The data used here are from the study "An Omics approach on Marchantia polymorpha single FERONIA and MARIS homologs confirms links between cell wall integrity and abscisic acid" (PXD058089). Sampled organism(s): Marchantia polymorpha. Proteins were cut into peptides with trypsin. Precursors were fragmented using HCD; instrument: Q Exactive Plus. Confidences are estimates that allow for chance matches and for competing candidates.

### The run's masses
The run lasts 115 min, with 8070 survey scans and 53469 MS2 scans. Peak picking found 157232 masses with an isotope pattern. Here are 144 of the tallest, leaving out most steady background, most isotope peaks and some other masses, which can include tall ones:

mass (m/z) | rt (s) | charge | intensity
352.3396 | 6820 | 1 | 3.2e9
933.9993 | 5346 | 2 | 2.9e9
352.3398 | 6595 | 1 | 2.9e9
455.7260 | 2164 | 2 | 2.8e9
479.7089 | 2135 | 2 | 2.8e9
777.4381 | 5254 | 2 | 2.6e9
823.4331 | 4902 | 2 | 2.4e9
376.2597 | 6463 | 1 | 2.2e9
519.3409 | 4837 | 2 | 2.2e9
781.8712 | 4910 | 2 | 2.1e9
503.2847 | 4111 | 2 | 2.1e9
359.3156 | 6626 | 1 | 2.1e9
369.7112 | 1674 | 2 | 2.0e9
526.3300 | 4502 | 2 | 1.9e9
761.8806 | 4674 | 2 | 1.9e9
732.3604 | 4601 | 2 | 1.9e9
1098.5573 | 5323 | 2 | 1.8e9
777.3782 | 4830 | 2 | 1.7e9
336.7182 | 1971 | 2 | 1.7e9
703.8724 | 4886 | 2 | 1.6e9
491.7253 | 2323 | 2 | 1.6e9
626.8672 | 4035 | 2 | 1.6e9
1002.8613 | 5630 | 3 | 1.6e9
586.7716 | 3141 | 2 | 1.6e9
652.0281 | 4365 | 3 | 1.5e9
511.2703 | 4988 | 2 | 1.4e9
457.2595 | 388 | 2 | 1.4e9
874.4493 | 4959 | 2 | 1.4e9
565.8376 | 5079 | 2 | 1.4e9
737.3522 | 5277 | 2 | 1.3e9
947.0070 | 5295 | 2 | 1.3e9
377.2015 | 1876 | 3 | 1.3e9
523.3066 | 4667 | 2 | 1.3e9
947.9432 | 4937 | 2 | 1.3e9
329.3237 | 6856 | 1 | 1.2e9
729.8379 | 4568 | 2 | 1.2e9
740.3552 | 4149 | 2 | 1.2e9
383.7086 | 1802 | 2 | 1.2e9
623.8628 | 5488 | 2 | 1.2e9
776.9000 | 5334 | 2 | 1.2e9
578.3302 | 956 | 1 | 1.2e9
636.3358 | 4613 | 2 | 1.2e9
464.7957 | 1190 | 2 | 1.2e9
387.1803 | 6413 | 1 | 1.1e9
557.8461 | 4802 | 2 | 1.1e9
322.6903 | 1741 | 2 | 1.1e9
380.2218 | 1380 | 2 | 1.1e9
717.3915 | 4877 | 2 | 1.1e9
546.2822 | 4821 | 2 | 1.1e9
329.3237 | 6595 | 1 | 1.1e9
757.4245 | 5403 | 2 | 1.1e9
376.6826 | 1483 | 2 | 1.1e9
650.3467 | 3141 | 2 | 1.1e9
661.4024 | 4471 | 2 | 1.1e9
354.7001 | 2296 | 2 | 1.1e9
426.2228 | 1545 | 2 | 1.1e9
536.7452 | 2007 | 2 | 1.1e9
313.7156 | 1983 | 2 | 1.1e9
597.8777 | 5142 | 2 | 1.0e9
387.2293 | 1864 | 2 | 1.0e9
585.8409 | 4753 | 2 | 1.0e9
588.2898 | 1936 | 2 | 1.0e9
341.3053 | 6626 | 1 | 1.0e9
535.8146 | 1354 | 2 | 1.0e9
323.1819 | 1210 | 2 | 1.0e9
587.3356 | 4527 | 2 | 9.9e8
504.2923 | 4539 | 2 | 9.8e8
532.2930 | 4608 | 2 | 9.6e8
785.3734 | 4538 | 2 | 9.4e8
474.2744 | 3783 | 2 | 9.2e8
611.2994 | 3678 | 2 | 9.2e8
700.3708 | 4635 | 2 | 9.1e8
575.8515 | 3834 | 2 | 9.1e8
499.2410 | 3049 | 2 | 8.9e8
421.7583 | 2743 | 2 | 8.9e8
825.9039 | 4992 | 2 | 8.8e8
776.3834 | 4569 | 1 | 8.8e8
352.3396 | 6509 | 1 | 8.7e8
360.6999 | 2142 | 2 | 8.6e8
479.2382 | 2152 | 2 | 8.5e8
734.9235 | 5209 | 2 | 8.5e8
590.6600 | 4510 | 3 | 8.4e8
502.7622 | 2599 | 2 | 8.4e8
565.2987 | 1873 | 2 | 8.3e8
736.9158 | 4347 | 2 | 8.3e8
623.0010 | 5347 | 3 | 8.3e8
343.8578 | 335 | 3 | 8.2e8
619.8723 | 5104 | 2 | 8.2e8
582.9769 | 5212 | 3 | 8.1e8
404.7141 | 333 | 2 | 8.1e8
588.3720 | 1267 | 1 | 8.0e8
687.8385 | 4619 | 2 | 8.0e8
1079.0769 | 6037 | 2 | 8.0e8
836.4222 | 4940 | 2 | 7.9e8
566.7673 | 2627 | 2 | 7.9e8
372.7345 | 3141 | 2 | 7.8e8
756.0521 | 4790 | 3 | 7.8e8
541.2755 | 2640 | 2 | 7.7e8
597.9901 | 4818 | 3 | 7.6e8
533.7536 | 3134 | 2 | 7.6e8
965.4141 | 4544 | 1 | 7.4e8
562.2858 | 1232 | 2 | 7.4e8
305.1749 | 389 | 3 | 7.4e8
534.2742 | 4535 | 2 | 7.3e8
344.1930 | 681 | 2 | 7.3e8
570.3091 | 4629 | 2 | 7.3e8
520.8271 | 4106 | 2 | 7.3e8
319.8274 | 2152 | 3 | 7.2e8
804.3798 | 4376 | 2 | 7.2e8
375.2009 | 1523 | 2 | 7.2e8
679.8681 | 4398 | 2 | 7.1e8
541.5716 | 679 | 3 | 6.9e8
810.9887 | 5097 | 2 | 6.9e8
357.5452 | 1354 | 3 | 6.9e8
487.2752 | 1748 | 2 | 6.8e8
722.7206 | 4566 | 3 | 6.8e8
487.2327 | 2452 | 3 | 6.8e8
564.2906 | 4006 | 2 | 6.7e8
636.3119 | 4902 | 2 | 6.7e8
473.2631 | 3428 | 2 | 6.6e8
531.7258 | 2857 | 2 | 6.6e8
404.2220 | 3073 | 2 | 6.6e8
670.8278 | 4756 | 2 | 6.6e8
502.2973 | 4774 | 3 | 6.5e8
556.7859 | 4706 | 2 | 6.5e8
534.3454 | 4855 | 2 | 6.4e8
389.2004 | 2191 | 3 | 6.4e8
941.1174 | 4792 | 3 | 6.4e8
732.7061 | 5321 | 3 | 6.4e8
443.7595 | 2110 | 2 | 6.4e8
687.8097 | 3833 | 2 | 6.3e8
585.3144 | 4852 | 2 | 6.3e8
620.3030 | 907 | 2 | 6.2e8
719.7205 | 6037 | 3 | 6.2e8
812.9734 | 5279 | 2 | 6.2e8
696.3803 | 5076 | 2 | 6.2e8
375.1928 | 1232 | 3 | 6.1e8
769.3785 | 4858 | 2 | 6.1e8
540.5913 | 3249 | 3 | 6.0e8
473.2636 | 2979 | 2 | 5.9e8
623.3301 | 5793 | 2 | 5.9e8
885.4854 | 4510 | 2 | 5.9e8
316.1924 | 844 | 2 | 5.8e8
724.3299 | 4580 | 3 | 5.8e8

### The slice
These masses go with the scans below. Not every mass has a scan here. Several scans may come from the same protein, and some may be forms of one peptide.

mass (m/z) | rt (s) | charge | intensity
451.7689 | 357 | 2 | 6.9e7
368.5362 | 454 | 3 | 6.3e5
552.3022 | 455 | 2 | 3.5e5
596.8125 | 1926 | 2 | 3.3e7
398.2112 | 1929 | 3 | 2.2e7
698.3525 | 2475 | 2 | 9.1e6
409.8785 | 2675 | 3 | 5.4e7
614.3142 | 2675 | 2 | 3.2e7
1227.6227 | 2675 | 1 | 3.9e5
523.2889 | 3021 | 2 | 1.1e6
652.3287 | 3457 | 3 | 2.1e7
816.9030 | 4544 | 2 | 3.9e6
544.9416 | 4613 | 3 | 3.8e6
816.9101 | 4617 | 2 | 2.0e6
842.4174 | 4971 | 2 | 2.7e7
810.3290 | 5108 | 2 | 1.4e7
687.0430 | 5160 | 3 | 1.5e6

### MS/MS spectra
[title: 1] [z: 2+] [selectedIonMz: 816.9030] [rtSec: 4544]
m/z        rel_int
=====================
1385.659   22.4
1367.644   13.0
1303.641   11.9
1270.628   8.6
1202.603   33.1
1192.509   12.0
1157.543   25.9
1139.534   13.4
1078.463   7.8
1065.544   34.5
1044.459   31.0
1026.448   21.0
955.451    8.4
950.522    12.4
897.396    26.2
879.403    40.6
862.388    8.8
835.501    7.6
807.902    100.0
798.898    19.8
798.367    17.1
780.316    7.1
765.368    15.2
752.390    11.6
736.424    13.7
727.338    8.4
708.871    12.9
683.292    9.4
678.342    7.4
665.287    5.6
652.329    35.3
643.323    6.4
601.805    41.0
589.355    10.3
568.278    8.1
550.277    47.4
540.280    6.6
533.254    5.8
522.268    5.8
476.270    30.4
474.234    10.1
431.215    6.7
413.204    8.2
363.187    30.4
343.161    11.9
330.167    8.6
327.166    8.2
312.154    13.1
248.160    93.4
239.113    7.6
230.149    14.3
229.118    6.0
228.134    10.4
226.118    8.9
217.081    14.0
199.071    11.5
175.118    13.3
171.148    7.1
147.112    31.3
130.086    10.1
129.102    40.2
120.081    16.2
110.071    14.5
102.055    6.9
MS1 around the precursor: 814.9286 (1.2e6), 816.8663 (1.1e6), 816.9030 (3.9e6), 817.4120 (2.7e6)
What each peak is:
y1 +K: 147.112
y2 +T: 248.160
y3 +D: 363.187
y4 +L: 476.270
y5 +I: 589.355
y6 +F: 736.424
y7 +V: 835.501
y8 +D: 950.522
y9 +D: 1065.544
y10 +H: 1202.603
y10^2: 601.805
y11 +T: 1303.641
y11^2: 652.329
y12^2 +L: 708.871
y13^2 +S: 752.390
b2 +ES: 217.081
b3 +L: 330.167
b4 +T: 431.215
b5 +H: 568.278
b6 +D: 683.292
b8 +DV: 897.396
b9 +F: 1044.459
b10 +I: 1157.543
b11 +L: 1270.628
b12 +D: 1385.659
y1-H2O: 129.102
y1-NH3: 130.086
y2-H2O: 230.149
y11-H2O^2: 643.323
b2-H2O: 199.071
b3-H2O: 312.154
b4-H2O: 413.204
b6-H2O: 665.287
b7-H2O: 780.316
b9-H2O: 1026.448
b10-H2O: 1139.534
b12-H2O: 1367.644
a1: 102.055
a5: 540.280
precursor-H2O^2: 807.902
internal-LD: 229.118
internal-TH: 239.113
imm(H): 110.071
imm(F): 120.081
Assignment: ESLTHDDVFILDTK
Estimated confidence: very likely
Lower-ranked matches: n/a
Source protein: Gelsolin-like domain-containing protein (Mp_7g09750, A0AAF6BXV9)

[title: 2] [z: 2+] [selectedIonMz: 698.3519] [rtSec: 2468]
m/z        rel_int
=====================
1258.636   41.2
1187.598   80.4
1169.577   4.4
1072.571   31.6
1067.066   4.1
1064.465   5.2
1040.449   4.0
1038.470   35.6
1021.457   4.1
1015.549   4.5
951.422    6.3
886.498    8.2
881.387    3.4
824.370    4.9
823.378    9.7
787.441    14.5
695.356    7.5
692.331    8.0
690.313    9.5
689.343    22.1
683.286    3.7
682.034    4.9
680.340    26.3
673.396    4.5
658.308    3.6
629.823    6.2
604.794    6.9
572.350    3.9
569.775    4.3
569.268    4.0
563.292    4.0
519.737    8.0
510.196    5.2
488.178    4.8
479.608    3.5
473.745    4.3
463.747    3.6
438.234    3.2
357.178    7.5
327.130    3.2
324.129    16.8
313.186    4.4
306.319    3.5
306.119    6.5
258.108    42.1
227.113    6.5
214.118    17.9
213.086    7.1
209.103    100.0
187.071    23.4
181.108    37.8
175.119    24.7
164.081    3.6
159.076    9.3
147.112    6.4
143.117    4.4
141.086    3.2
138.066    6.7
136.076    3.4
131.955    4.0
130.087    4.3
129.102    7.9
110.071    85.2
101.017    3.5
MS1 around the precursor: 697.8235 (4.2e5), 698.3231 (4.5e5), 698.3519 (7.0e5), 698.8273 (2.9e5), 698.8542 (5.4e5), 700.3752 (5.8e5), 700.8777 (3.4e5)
What each peak is: none
Assignment: no reliable match

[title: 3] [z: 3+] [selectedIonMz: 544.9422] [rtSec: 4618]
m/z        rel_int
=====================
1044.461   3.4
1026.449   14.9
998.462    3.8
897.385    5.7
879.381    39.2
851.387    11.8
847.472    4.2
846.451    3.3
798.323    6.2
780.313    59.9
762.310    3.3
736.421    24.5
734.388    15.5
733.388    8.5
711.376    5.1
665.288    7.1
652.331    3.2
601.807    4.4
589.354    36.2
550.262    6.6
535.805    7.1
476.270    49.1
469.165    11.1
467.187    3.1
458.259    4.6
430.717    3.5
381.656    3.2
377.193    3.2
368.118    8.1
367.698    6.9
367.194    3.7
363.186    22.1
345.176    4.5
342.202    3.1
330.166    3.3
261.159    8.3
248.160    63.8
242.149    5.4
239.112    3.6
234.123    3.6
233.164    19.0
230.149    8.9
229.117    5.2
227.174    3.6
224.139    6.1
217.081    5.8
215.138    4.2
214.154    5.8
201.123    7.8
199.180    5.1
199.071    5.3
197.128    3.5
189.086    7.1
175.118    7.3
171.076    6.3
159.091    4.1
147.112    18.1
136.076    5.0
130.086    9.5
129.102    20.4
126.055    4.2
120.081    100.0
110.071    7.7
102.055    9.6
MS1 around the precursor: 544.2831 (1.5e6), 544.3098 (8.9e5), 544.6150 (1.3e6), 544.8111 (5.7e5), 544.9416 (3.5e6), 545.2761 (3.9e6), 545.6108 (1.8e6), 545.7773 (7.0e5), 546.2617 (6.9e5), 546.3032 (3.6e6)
The same neutral mass as scan 1, at another charge. Recurring here: that scan's y1, y2, y3, y4, y5, y6, y10^2 and y11^2.
What each peak is:
y1 +K: 147.112
y2 +T: 248.160
y3 +D: 363.186
y4 +L: 476.270
y5 +I: 589.354
y6 +F: 736.421
y10^2: 601.807
y11^2 +T: 652.331
b2 +ES: 217.081
b3 +L: 330.166
b7: 798.323
b8 +V: 897.385
b9 +F: 1044.461
y1-H2O: 129.102
y1-NH3: 130.086
y2-H2O: 230.149
y3-H2O: 345.176
y4-H2O: 458.259
b2-H2O: 199.071
b5-H2O: 550.262
b6-H2O: 665.288
b7-H2O: 780.313
b8-H2O: 879.381
b9-H2O: 1026.449
a1: 102.055
a2: 189.086
internal-LT-H2O: 197.128
internal-IL-CO: 199.180
internal-SL: 201.123
internal-LT: 215.138
internal-IL: 227.174
internal-LD: 229.117
internal-FI-CO: 233.164
internal-TH: 239.112
internal-FI: 261.159
internal-ILD: 342.202
internal-HDD: 368.118
internal-HDDV: 467.187
internal-THDD: 469.165
imm(H): 110.071
imm(F): 120.081
Assignment: ESLTHDDVFILDTK
Estimated confidence: near certain
Lower-ranked matches: n/a
Source protein: Gelsolin-like domain-containing protein (Mp_7g09750, A0AAF6BXV9)

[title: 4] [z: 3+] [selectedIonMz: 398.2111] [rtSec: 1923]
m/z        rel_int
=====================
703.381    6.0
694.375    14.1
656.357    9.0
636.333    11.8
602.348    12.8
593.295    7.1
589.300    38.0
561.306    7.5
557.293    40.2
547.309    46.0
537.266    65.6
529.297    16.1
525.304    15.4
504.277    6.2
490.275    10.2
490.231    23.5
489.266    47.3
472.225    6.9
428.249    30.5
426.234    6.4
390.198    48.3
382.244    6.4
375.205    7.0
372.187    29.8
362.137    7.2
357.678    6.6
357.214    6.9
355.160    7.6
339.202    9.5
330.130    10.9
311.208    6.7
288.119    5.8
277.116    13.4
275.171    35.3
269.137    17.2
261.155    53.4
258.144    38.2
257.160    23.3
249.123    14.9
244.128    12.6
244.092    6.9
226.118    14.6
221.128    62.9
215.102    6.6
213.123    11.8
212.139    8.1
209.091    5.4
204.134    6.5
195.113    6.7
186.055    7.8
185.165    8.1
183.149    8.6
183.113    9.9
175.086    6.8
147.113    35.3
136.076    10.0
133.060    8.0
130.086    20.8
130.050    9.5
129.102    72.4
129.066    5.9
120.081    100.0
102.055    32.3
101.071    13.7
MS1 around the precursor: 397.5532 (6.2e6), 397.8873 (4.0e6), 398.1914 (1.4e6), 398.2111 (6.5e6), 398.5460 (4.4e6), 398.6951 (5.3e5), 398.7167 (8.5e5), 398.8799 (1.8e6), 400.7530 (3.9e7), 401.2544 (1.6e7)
What each peak is:
y1 +K: 147.113
y2 +N: 261.155
y3 +E: 390.198
y4 +F: 537.266
y4^2: 269.137
y5 +V: 636.333
b3 +KVE: 357.214
b4 +A: 428.249
b5 +E: 557.293
b6 +V: 656.357
y1-H2O: 129.102
y1-NH3: 130.086
y2-NH3: 244.128
y3-H2O: 372.187
b3-H2O: 339.202
a5: 529.297
internal-EAE: 330.130
imm(E): 102.055
imm(F): 120.081
Assignment: KVEAEVFENK
Estimated confidence: near certain
Lower-ranked matches: n/a
Source protein: Gelsolin-like domain-containing protein (Mp_7g09750, A0AAF6BXV9)
Probable second peptide in the scan: KM[Oxidation]VDVLVDQK, 3+, precursor 397.55. Ions: y2 275.171, b3 375.205, y4 489.266, b4 490.231, b5 589.300, y5 602.348

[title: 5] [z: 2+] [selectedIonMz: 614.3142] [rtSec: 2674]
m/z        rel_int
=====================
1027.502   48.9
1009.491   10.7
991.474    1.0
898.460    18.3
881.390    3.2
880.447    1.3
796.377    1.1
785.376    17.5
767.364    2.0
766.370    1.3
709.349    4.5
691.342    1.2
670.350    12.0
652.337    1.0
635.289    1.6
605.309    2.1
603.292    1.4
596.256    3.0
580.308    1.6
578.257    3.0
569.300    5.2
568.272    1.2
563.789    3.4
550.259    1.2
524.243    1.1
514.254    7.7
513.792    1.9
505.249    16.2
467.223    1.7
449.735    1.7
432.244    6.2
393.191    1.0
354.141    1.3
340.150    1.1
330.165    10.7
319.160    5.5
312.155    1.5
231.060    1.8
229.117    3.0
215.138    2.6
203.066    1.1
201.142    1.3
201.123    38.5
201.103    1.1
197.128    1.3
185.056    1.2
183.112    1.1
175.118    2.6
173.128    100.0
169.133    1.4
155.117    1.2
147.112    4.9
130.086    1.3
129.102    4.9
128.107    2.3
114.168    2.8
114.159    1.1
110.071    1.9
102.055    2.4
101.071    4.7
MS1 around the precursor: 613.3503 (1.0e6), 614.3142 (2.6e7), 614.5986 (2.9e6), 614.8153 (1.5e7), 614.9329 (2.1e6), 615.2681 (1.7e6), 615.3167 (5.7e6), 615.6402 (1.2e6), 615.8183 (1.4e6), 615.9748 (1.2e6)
What each peak is:
y1 +K: 147.112
y3 +GD: 319.160
y4 +L: 432.244
y5 +H: 569.300
y6 +T: 670.350
y7 +D: 785.376
y7^2: 393.191
y8 +L: 898.460
y8^2: 449.735
y9 +E: 1027.502
y9^2: 514.254
y10^2 +V: 563.789
b2 +TV: 201.123
b3 +E: 330.165
b7: 796.377
y1-H2O: 129.102
y1-NH3: 130.086
y6-H2O: 652.337
y7-H2O: 767.364
y8-H2O: 880.447
y9-H2O: 1009.491
y9-H2O^2: 505.249
b2-H2O: 183.112
b3-H2O: 312.155
a2: 173.128
precursor-H2O^2: 605.309
internal-VE: 229.117
internal-DTH: 354.141
internal-LDTH: 467.223
imm(E): 102.055
imm(H): 110.071
Assignment: TVELDTHLGDK
Estimated confidence: near certain
Lower-ranked matches: n/a
Source protein: Gelsolin-like domain-containing protein (Mp_7g09750, A0AAF6BXV9)

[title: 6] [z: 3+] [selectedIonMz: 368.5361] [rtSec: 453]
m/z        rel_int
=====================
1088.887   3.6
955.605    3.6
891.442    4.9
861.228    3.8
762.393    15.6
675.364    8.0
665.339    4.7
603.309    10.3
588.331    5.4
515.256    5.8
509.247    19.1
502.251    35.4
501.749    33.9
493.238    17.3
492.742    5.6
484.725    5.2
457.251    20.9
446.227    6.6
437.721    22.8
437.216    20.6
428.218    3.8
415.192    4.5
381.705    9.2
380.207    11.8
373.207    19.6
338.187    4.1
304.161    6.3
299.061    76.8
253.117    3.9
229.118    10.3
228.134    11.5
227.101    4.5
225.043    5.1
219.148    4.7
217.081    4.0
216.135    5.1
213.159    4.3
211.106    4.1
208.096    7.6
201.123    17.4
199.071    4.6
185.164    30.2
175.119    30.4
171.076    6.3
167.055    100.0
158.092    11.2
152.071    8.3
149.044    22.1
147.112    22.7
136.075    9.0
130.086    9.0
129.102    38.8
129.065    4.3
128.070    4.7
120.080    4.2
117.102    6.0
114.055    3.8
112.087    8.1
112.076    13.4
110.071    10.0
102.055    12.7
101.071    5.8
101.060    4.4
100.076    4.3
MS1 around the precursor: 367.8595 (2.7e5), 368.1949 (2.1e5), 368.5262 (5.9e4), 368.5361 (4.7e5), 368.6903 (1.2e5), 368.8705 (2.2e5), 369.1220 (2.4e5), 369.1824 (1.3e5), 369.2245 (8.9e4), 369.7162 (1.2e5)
What each peak is:
y1 +K: 147.112
y3 +PE: 373.207
y5 +SK: 588.331
y6 +S: 675.364
y6^2: 338.187
y7 +S: 762.393
y7^2: 381.705
y8 +E: 891.442
y8^2: 446.227
b2 +LV: 213.159
b6: 603.309
y1-H2O: 129.102
y1-NH3: 130.086
y8-H2O^2: 437.216
a2: 185.164
imm(E): 102.055
y8-H2O^2 iso1: 437.721
Assignment: LVESSSKPEK
Estimated confidence: near certain
Lower-ranked matches: n/a
Source protein: Uncharacterized protein (AXG93_4278s1040, A0A176W3N4)

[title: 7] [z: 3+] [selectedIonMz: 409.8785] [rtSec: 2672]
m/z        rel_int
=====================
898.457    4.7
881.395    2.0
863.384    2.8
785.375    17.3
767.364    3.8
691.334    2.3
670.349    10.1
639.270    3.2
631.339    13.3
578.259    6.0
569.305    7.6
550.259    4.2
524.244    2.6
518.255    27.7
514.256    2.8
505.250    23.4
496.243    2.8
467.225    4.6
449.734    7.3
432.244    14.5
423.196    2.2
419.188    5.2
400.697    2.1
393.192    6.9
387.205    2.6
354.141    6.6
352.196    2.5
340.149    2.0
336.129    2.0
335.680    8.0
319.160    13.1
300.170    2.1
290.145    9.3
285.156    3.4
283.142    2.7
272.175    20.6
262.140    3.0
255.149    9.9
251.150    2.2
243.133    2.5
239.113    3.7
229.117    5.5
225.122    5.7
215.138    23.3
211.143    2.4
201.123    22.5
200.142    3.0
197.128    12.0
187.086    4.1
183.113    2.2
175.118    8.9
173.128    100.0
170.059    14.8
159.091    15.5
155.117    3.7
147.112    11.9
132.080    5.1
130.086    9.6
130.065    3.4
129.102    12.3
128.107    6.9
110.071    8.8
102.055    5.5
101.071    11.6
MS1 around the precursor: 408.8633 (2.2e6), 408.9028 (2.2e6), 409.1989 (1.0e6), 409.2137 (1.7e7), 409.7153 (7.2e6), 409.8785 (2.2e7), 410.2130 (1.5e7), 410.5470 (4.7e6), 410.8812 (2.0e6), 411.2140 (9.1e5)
Same neutral mass as scan 5, in a different charge state and at about the same time. Shared peaks include scan 5's y4, y5, y6, y7, y7^2, y8, y8^2 and y9^2.
What each peak is:
y1 +K: 147.112
y2 +D: 262.140
y3 +G: 319.160
y4 +L: 432.244
y5 +H: 569.305
y5^2: 285.156
y6 +T: 670.349
y6^2: 335.680
y7 +D: 785.375
y7^2: 393.192
y8 +L: 898.457
y8^2: 449.734
y9^2 +E: 514.256
b2 +TV: 201.123
y1-H2O: 129.102
y1-NH3: 130.086
y7-H2O: 767.364
y9-H2O^2: 505.250
b2-H2O: 183.113
a2: 173.128
internal-EL-CO: 215.138
internal-EL-H2O: 225.122
internal-VE: 229.117
internal-TH: 239.113
internal-EL: 243.133
internal-HL: 251.150
internal-DTH-H2O: 336.129
internal-THL: 352.196
internal-DTH: 354.141
internal-HLGD: 423.196
internal-LDTH: 467.225
imm(E): 102.055
imm(H): 110.071
Assignment: TVELDTHLGDK
Estimated confidence: near certain
Lower-ranked matches: n/a
Source protein: Gelsolin-like domain-containing protein (Mp_7g09750, A0AAF6BXV9)

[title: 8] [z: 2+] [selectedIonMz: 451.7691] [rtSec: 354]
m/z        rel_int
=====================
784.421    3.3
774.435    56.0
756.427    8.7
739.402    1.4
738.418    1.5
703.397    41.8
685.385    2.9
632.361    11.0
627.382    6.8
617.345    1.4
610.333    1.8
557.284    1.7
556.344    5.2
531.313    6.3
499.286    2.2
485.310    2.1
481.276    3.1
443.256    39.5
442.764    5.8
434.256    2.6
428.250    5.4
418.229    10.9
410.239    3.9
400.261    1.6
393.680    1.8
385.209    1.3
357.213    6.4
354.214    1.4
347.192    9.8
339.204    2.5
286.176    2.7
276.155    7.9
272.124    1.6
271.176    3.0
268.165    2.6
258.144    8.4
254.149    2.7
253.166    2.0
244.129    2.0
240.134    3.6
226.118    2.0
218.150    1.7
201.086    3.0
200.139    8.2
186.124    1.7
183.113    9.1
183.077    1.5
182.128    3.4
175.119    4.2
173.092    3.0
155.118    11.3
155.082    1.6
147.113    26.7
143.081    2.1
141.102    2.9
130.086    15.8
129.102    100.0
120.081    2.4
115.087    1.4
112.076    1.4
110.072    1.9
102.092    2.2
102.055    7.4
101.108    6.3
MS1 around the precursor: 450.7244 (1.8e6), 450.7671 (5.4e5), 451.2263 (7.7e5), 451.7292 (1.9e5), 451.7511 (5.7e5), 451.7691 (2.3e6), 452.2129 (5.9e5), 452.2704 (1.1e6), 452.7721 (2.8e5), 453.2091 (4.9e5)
What each peak is:
y1 +K: 147.113
y2 +E: 276.155
y3 +A: 347.192
y4 +A: 418.229
y5 +L: 531.313
y6 +T: 632.361
y7 +A: 703.397
y8 +A: 774.435
b2 +KA: 200.139
b3 +A: 271.176
b5 +TL: 485.310
b6 +A: 556.344
b7 +A: 627.382
b8 +E: 756.427
y1-H2O: 129.102
y1-NH3: 130.086
y2-H2O: 258.144
y7-H2O: 685.385
b2-H2O: 182.128
b2-NH3: 183.113
b3-H2O: 253.166
b3-NH3: 254.149
b4-H2O: 354.214
b8-H2O: 738.418
b8-NH3: 739.402
a1: 101.108
precursor-H2O^2: 442.764
precursor-NH3^2: 443.256
internal-AA-CO: 115.087
internal-AA: 143.081
internal-AT-H2O: 155.082
internal-AT: 173.092
internal-AE-H2O: 183.077
internal-AE: 201.086
internal-AAT-H2O: 226.118
internal-AAT: 244.129
internal-ATL-H2O: 268.165
internal-AAE: 272.124
internal-ATL: 286.176
internal-AATL: 357.213
internal-LAAE: 385.209
imm(E): 102.055
Assignment: KAATLAAEK
Estimated confidence: near certain
Lower-ranked matches: n/a
Source protein: Gelsolin-like domain-containing protein (Mp_7g09750, A0AAF6BXV9)

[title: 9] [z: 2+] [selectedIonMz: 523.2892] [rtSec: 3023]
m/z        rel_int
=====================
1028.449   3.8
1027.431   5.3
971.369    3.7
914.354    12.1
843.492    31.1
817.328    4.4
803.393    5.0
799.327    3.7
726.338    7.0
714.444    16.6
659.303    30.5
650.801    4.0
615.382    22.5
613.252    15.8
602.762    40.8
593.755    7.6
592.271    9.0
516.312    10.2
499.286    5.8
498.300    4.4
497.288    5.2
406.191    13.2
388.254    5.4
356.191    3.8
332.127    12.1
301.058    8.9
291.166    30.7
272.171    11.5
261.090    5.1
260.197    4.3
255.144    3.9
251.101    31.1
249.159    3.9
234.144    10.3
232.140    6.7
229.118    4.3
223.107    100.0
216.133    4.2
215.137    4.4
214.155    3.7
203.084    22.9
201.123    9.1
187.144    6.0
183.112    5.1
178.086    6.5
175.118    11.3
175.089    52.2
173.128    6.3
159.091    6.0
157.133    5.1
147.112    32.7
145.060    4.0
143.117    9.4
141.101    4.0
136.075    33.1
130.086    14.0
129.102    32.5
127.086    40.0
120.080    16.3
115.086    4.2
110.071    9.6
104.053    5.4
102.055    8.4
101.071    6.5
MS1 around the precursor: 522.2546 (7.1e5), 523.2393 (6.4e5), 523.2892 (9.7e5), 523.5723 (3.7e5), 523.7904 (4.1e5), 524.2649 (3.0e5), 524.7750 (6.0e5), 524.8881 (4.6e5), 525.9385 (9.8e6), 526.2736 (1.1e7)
What each peak is:
y1 +K: 147.112
y2 +L: 260.197
y3 +Q: 388.254
y4 +Q: 516.312
y5 +V: 615.382
y6 +V: 714.444
y7 +E: 843.492
b2 +AM: 203.084
b3 +E: 332.127
y1-H2O: 129.102
y1-NH3: 130.086
y4-H2O: 498.300
y4-NH3: 499.286
a2: 175.089
internal-VQQ: 356.191
imm(Q): 101.071
imm(E): 102.055
imm(M): 104.053
Assignment: AMEVVQQLK
Estimated confidence: near certain
Lower-ranked matches: n/a
Source protein: Gelsolin-like domain-containing protein (Mp_7g09750, A0AAF6BXV9)

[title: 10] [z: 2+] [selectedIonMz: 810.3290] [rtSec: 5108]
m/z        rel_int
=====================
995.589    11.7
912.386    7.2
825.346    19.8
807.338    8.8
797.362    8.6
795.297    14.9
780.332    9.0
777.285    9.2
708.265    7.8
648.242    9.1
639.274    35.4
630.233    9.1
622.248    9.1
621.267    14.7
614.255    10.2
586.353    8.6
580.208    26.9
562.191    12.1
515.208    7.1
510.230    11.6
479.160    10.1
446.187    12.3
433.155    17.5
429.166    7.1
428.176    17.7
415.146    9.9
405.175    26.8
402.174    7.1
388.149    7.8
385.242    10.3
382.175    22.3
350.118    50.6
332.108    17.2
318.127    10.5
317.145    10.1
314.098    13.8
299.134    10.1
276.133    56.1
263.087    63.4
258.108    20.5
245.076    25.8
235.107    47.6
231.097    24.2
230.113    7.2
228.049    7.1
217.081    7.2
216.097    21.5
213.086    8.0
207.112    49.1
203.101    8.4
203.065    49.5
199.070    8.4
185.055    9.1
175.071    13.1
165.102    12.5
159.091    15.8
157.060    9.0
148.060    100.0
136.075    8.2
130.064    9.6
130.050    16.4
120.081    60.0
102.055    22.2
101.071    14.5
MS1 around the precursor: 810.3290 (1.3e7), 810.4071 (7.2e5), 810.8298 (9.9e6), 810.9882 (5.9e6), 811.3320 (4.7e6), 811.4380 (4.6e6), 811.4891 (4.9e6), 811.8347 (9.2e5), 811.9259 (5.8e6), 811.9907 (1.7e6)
What each peak is:
y1 +E: 148.060
y2 +D: 263.087
y3 +S: 350.118
y4 +E: 479.160
y5 +T: 580.208
y6 +Q: 708.265
y7 +S: 795.297
b2 +SF: 235.107
b3 +F: 382.175
b4 +Q: 510.230
b5 +E: 639.274
b6 +W: 825.346
b7 +S: 912.386
y1-H2O: 130.050
y2-H2O: 245.076
y3-H2O: 332.108
y7-H2O: 777.285
b5-H2O: 621.267
b5-NH3: 622.248
b6-H2O: 807.338
a2: 207.112
a6: 797.362
internal-SD-CO: 175.071
internal-SD-H2O: 185.055
internal-ES-H2O: 199.070
internal-SD: 203.065
internal-TE-CO: 203.101
internal-TE-H2O: 213.086
internal-SQ: 216.097
internal-ES: 217.081
internal-QT: 230.113
internal-TE: 231.097
internal-QE: 258.108
internal-FQ: 276.133
internal-SQT-H2O: 299.134
internal-SQT: 317.145
internal-TES: 318.127
internal-WSQ: 402.174
internal-FQE: 405.175
internal-TESD: 433.155
internal-SQTE: 446.187
imm(Q): 101.071
imm(E): 102.055
imm(F): 120.081
imm(W): 159.091
Assignment: SFFQEWSQTESDE
Estimated confidence: near certain
Lower-ranked matches: n/a
Source protein: Gelsolin-like domain-containing protein (Mp_7g09750, A0AAF6BXV9)

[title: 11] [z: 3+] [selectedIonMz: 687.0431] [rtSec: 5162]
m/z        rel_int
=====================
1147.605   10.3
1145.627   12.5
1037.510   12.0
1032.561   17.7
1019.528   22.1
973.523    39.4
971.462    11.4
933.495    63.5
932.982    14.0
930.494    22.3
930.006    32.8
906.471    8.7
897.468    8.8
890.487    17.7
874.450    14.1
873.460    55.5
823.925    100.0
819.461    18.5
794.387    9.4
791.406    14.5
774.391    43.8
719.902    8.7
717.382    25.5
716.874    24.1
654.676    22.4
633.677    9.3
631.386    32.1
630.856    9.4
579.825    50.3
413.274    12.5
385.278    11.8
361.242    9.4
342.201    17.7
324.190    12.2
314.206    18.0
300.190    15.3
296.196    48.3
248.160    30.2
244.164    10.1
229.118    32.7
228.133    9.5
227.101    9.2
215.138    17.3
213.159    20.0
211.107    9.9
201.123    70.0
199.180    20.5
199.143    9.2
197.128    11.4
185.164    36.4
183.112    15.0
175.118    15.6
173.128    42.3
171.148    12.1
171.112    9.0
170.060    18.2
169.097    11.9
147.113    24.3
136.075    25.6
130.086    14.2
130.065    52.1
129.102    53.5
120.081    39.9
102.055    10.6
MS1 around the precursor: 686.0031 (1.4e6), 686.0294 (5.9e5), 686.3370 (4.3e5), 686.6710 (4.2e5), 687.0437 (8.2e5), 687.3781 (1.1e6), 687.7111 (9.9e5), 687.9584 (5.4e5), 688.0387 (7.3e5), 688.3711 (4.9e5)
What each peak is:
y1 +K: 147.113
y2 +T: 248.160
y3 +L: 361.242
y7: 791.406
y8 +V: 890.487
y9 +E: 1019.528
y10 +K: 1147.605
y11^2 +L: 630.856
y13^2 +GD: 716.874
y14^2 +D: 774.391
y15^2 +V: 823.925
y16^2 +V: 873.460
y17^2 +L: 930.006
y18^2 +S: 973.523
b2 +LS: 201.123
b3 +L: 314.206
b4 +V: 413.274
b17^2: 906.471
y1-H2O: 129.102
y1-NH3: 130.086
b2-H2O: 183.112
b3-H2O: 296.196
b17-H2O^2: 897.468
a2: 173.128
a4: 385.278
internal-VV-CO: 171.148
internal-LV-CO: 185.164
internal-TL-H2O: 197.128
internal-VV: 199.143
internal-LV: 213.159
internal-TL: 215.138
internal-DL: 229.118
internal-SLV: 300.190
imm(E): 102.055
y13^2 iso1: 717.382
Assignment: LSLVVDGDLKEVEEATLTK
Estimated confidence: near certain
Lower-ranked matches: n/a
Source protein: Gelsolin-like domain-containing protein (Mp_7g09750, A0AAF6BXV9)

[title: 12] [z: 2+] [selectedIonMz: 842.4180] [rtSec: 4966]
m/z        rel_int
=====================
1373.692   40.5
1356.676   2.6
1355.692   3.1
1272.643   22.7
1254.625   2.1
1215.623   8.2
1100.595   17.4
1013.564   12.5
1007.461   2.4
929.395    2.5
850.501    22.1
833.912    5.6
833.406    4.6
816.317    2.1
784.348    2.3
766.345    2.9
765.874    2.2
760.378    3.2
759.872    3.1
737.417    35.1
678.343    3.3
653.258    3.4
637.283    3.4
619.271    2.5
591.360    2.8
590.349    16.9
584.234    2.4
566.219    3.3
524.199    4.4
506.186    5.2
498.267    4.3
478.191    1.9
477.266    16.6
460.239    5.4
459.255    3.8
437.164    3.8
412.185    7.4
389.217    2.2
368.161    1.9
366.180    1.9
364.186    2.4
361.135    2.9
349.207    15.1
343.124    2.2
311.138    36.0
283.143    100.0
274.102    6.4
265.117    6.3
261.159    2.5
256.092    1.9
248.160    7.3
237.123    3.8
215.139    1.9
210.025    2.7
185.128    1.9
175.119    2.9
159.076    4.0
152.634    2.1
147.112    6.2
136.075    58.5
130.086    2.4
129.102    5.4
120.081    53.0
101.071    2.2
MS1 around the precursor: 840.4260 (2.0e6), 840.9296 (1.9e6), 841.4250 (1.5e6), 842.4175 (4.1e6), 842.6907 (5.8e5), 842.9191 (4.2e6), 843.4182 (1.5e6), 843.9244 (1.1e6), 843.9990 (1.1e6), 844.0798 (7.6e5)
What each peak is:
y1 +K: 147.112
y2 +T: 248.160
y3 +T: 349.207
y4 +Q: 477.266
y5 +L: 590.349
y6 +F: 737.417
y7 +I: 850.501
y8 +Y: 1013.564
y9 +S: 1100.595
y10 +D: 1215.623
y11 +G: 1272.643
y12 +T: 1373.692
b2 +FY: 311.138
b3 +T: 412.185
b5 +GD: 584.234
y1-H2O: 129.102
y1-NH3: 130.086
y4-H2O: 459.255
y4-NH3: 460.239
y11-H2O: 1254.625
y12-H2O: 1355.692
y12-NH3: 1356.676
y12-H2O^2: 678.343
y13-H2O^2: 759.872
b5-H2O: 566.219
b6-H2O: 653.258
b7-H2O: 816.317
b8-H2O: 929.395
a2: 283.143
precursor-H2O^2: 833.406
internal-TG: 159.076
internal-YT-CO: 237.123
internal-TGD-H2O: 256.092
internal-IF: 261.159
internal-YT: 265.117
internal-TGD: 274.102
internal-TGDS: 361.135
internal-SYI: 364.186
internal-FLQ: 389.217
internal-YTGD: 437.164
imm(Q): 101.071
imm(F): 120.081
imm(Y): 136.075
y13-H2O^2 iso1: 760.378
precursor-H2O^2 iso1: 833.912
Assignment: FYTGDSYIFLQTTK
Estimated confidence: near certain
Lower-ranked matches: n/a
Source protein: Gelsolin-like domain-containing protein (Mp_7g09750, A0AAF6BXV9)

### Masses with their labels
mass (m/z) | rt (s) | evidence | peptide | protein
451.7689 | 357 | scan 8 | KAATLAAEK | Gelsolin-like domain-containing protein (A0AAF6BXV9)
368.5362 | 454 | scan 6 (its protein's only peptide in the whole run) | LVESSSKPEK | Uncharacterized protein (A0A176W3N4) (rests on one peptide)
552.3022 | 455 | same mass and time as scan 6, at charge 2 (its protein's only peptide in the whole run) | LVESSSKPEK | Uncharacterized protein (A0A176W3N4) (rests on one peptide)
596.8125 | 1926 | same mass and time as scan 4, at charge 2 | KVEAEVFENK | Gelsolin-like domain-containing protein (A0AAF6BXV9)
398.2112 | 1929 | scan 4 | KVEAEVFENK | Gelsolin-like domain-containing protein (A0AAF6BXV9)
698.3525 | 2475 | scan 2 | unlabelled | -
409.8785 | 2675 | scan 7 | TVELDTHLGDK | Gelsolin-like domain-containing protein (A0AAF6BXV9)
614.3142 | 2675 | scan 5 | TVELDTHLGDK | Gelsolin-like domain-containing protein (A0AAF6BXV9)
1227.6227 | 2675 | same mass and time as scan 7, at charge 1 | TVELDTHLGDK | Gelsolin-like domain-containing protein (A0AAF6BXV9)
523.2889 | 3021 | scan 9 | AMEVVQQLK | Gelsolin-like domain-containing protein (A0AAF6BXV9)
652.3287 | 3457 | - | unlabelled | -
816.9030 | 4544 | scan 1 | ESLTHDDVFILDTK | Gelsolin-like domain-containing protein (A0AAF6BXV9)
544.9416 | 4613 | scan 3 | ESLTHDDVFILDTK | Gelsolin-like domain-containing protein (A0AAF6BXV9)
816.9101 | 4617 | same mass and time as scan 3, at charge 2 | ESLTHDDVFILDTK | Gelsolin-like domain-containing protein (A0AAF6BXV9)
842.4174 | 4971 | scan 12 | FYTGDSYIFLQTTK | Gelsolin-like domain-containing protein (A0AAF6BXV9)
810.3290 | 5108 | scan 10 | SFFQEWSQTESDE | Gelsolin-like domain-containing protein (A0AAF6BXV9)
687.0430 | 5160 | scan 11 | LSLVVDGDLKEVEEATLTK | Gelsolin-like domain-containing protein (A0AAF6BXV9)

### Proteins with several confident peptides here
- Scans 1, 3, 4, 5, 7, 8, 9, 10, 11 and 12: 8 peptides of Gelsolin-like domain-containing protein (Mp_7g09750, A0AAF6BXV9). These scans cover residues 39-52, 82-92, 128-137, 158-171, 190-198, 247-265, 296-304 and 331-343 of its 343 residues.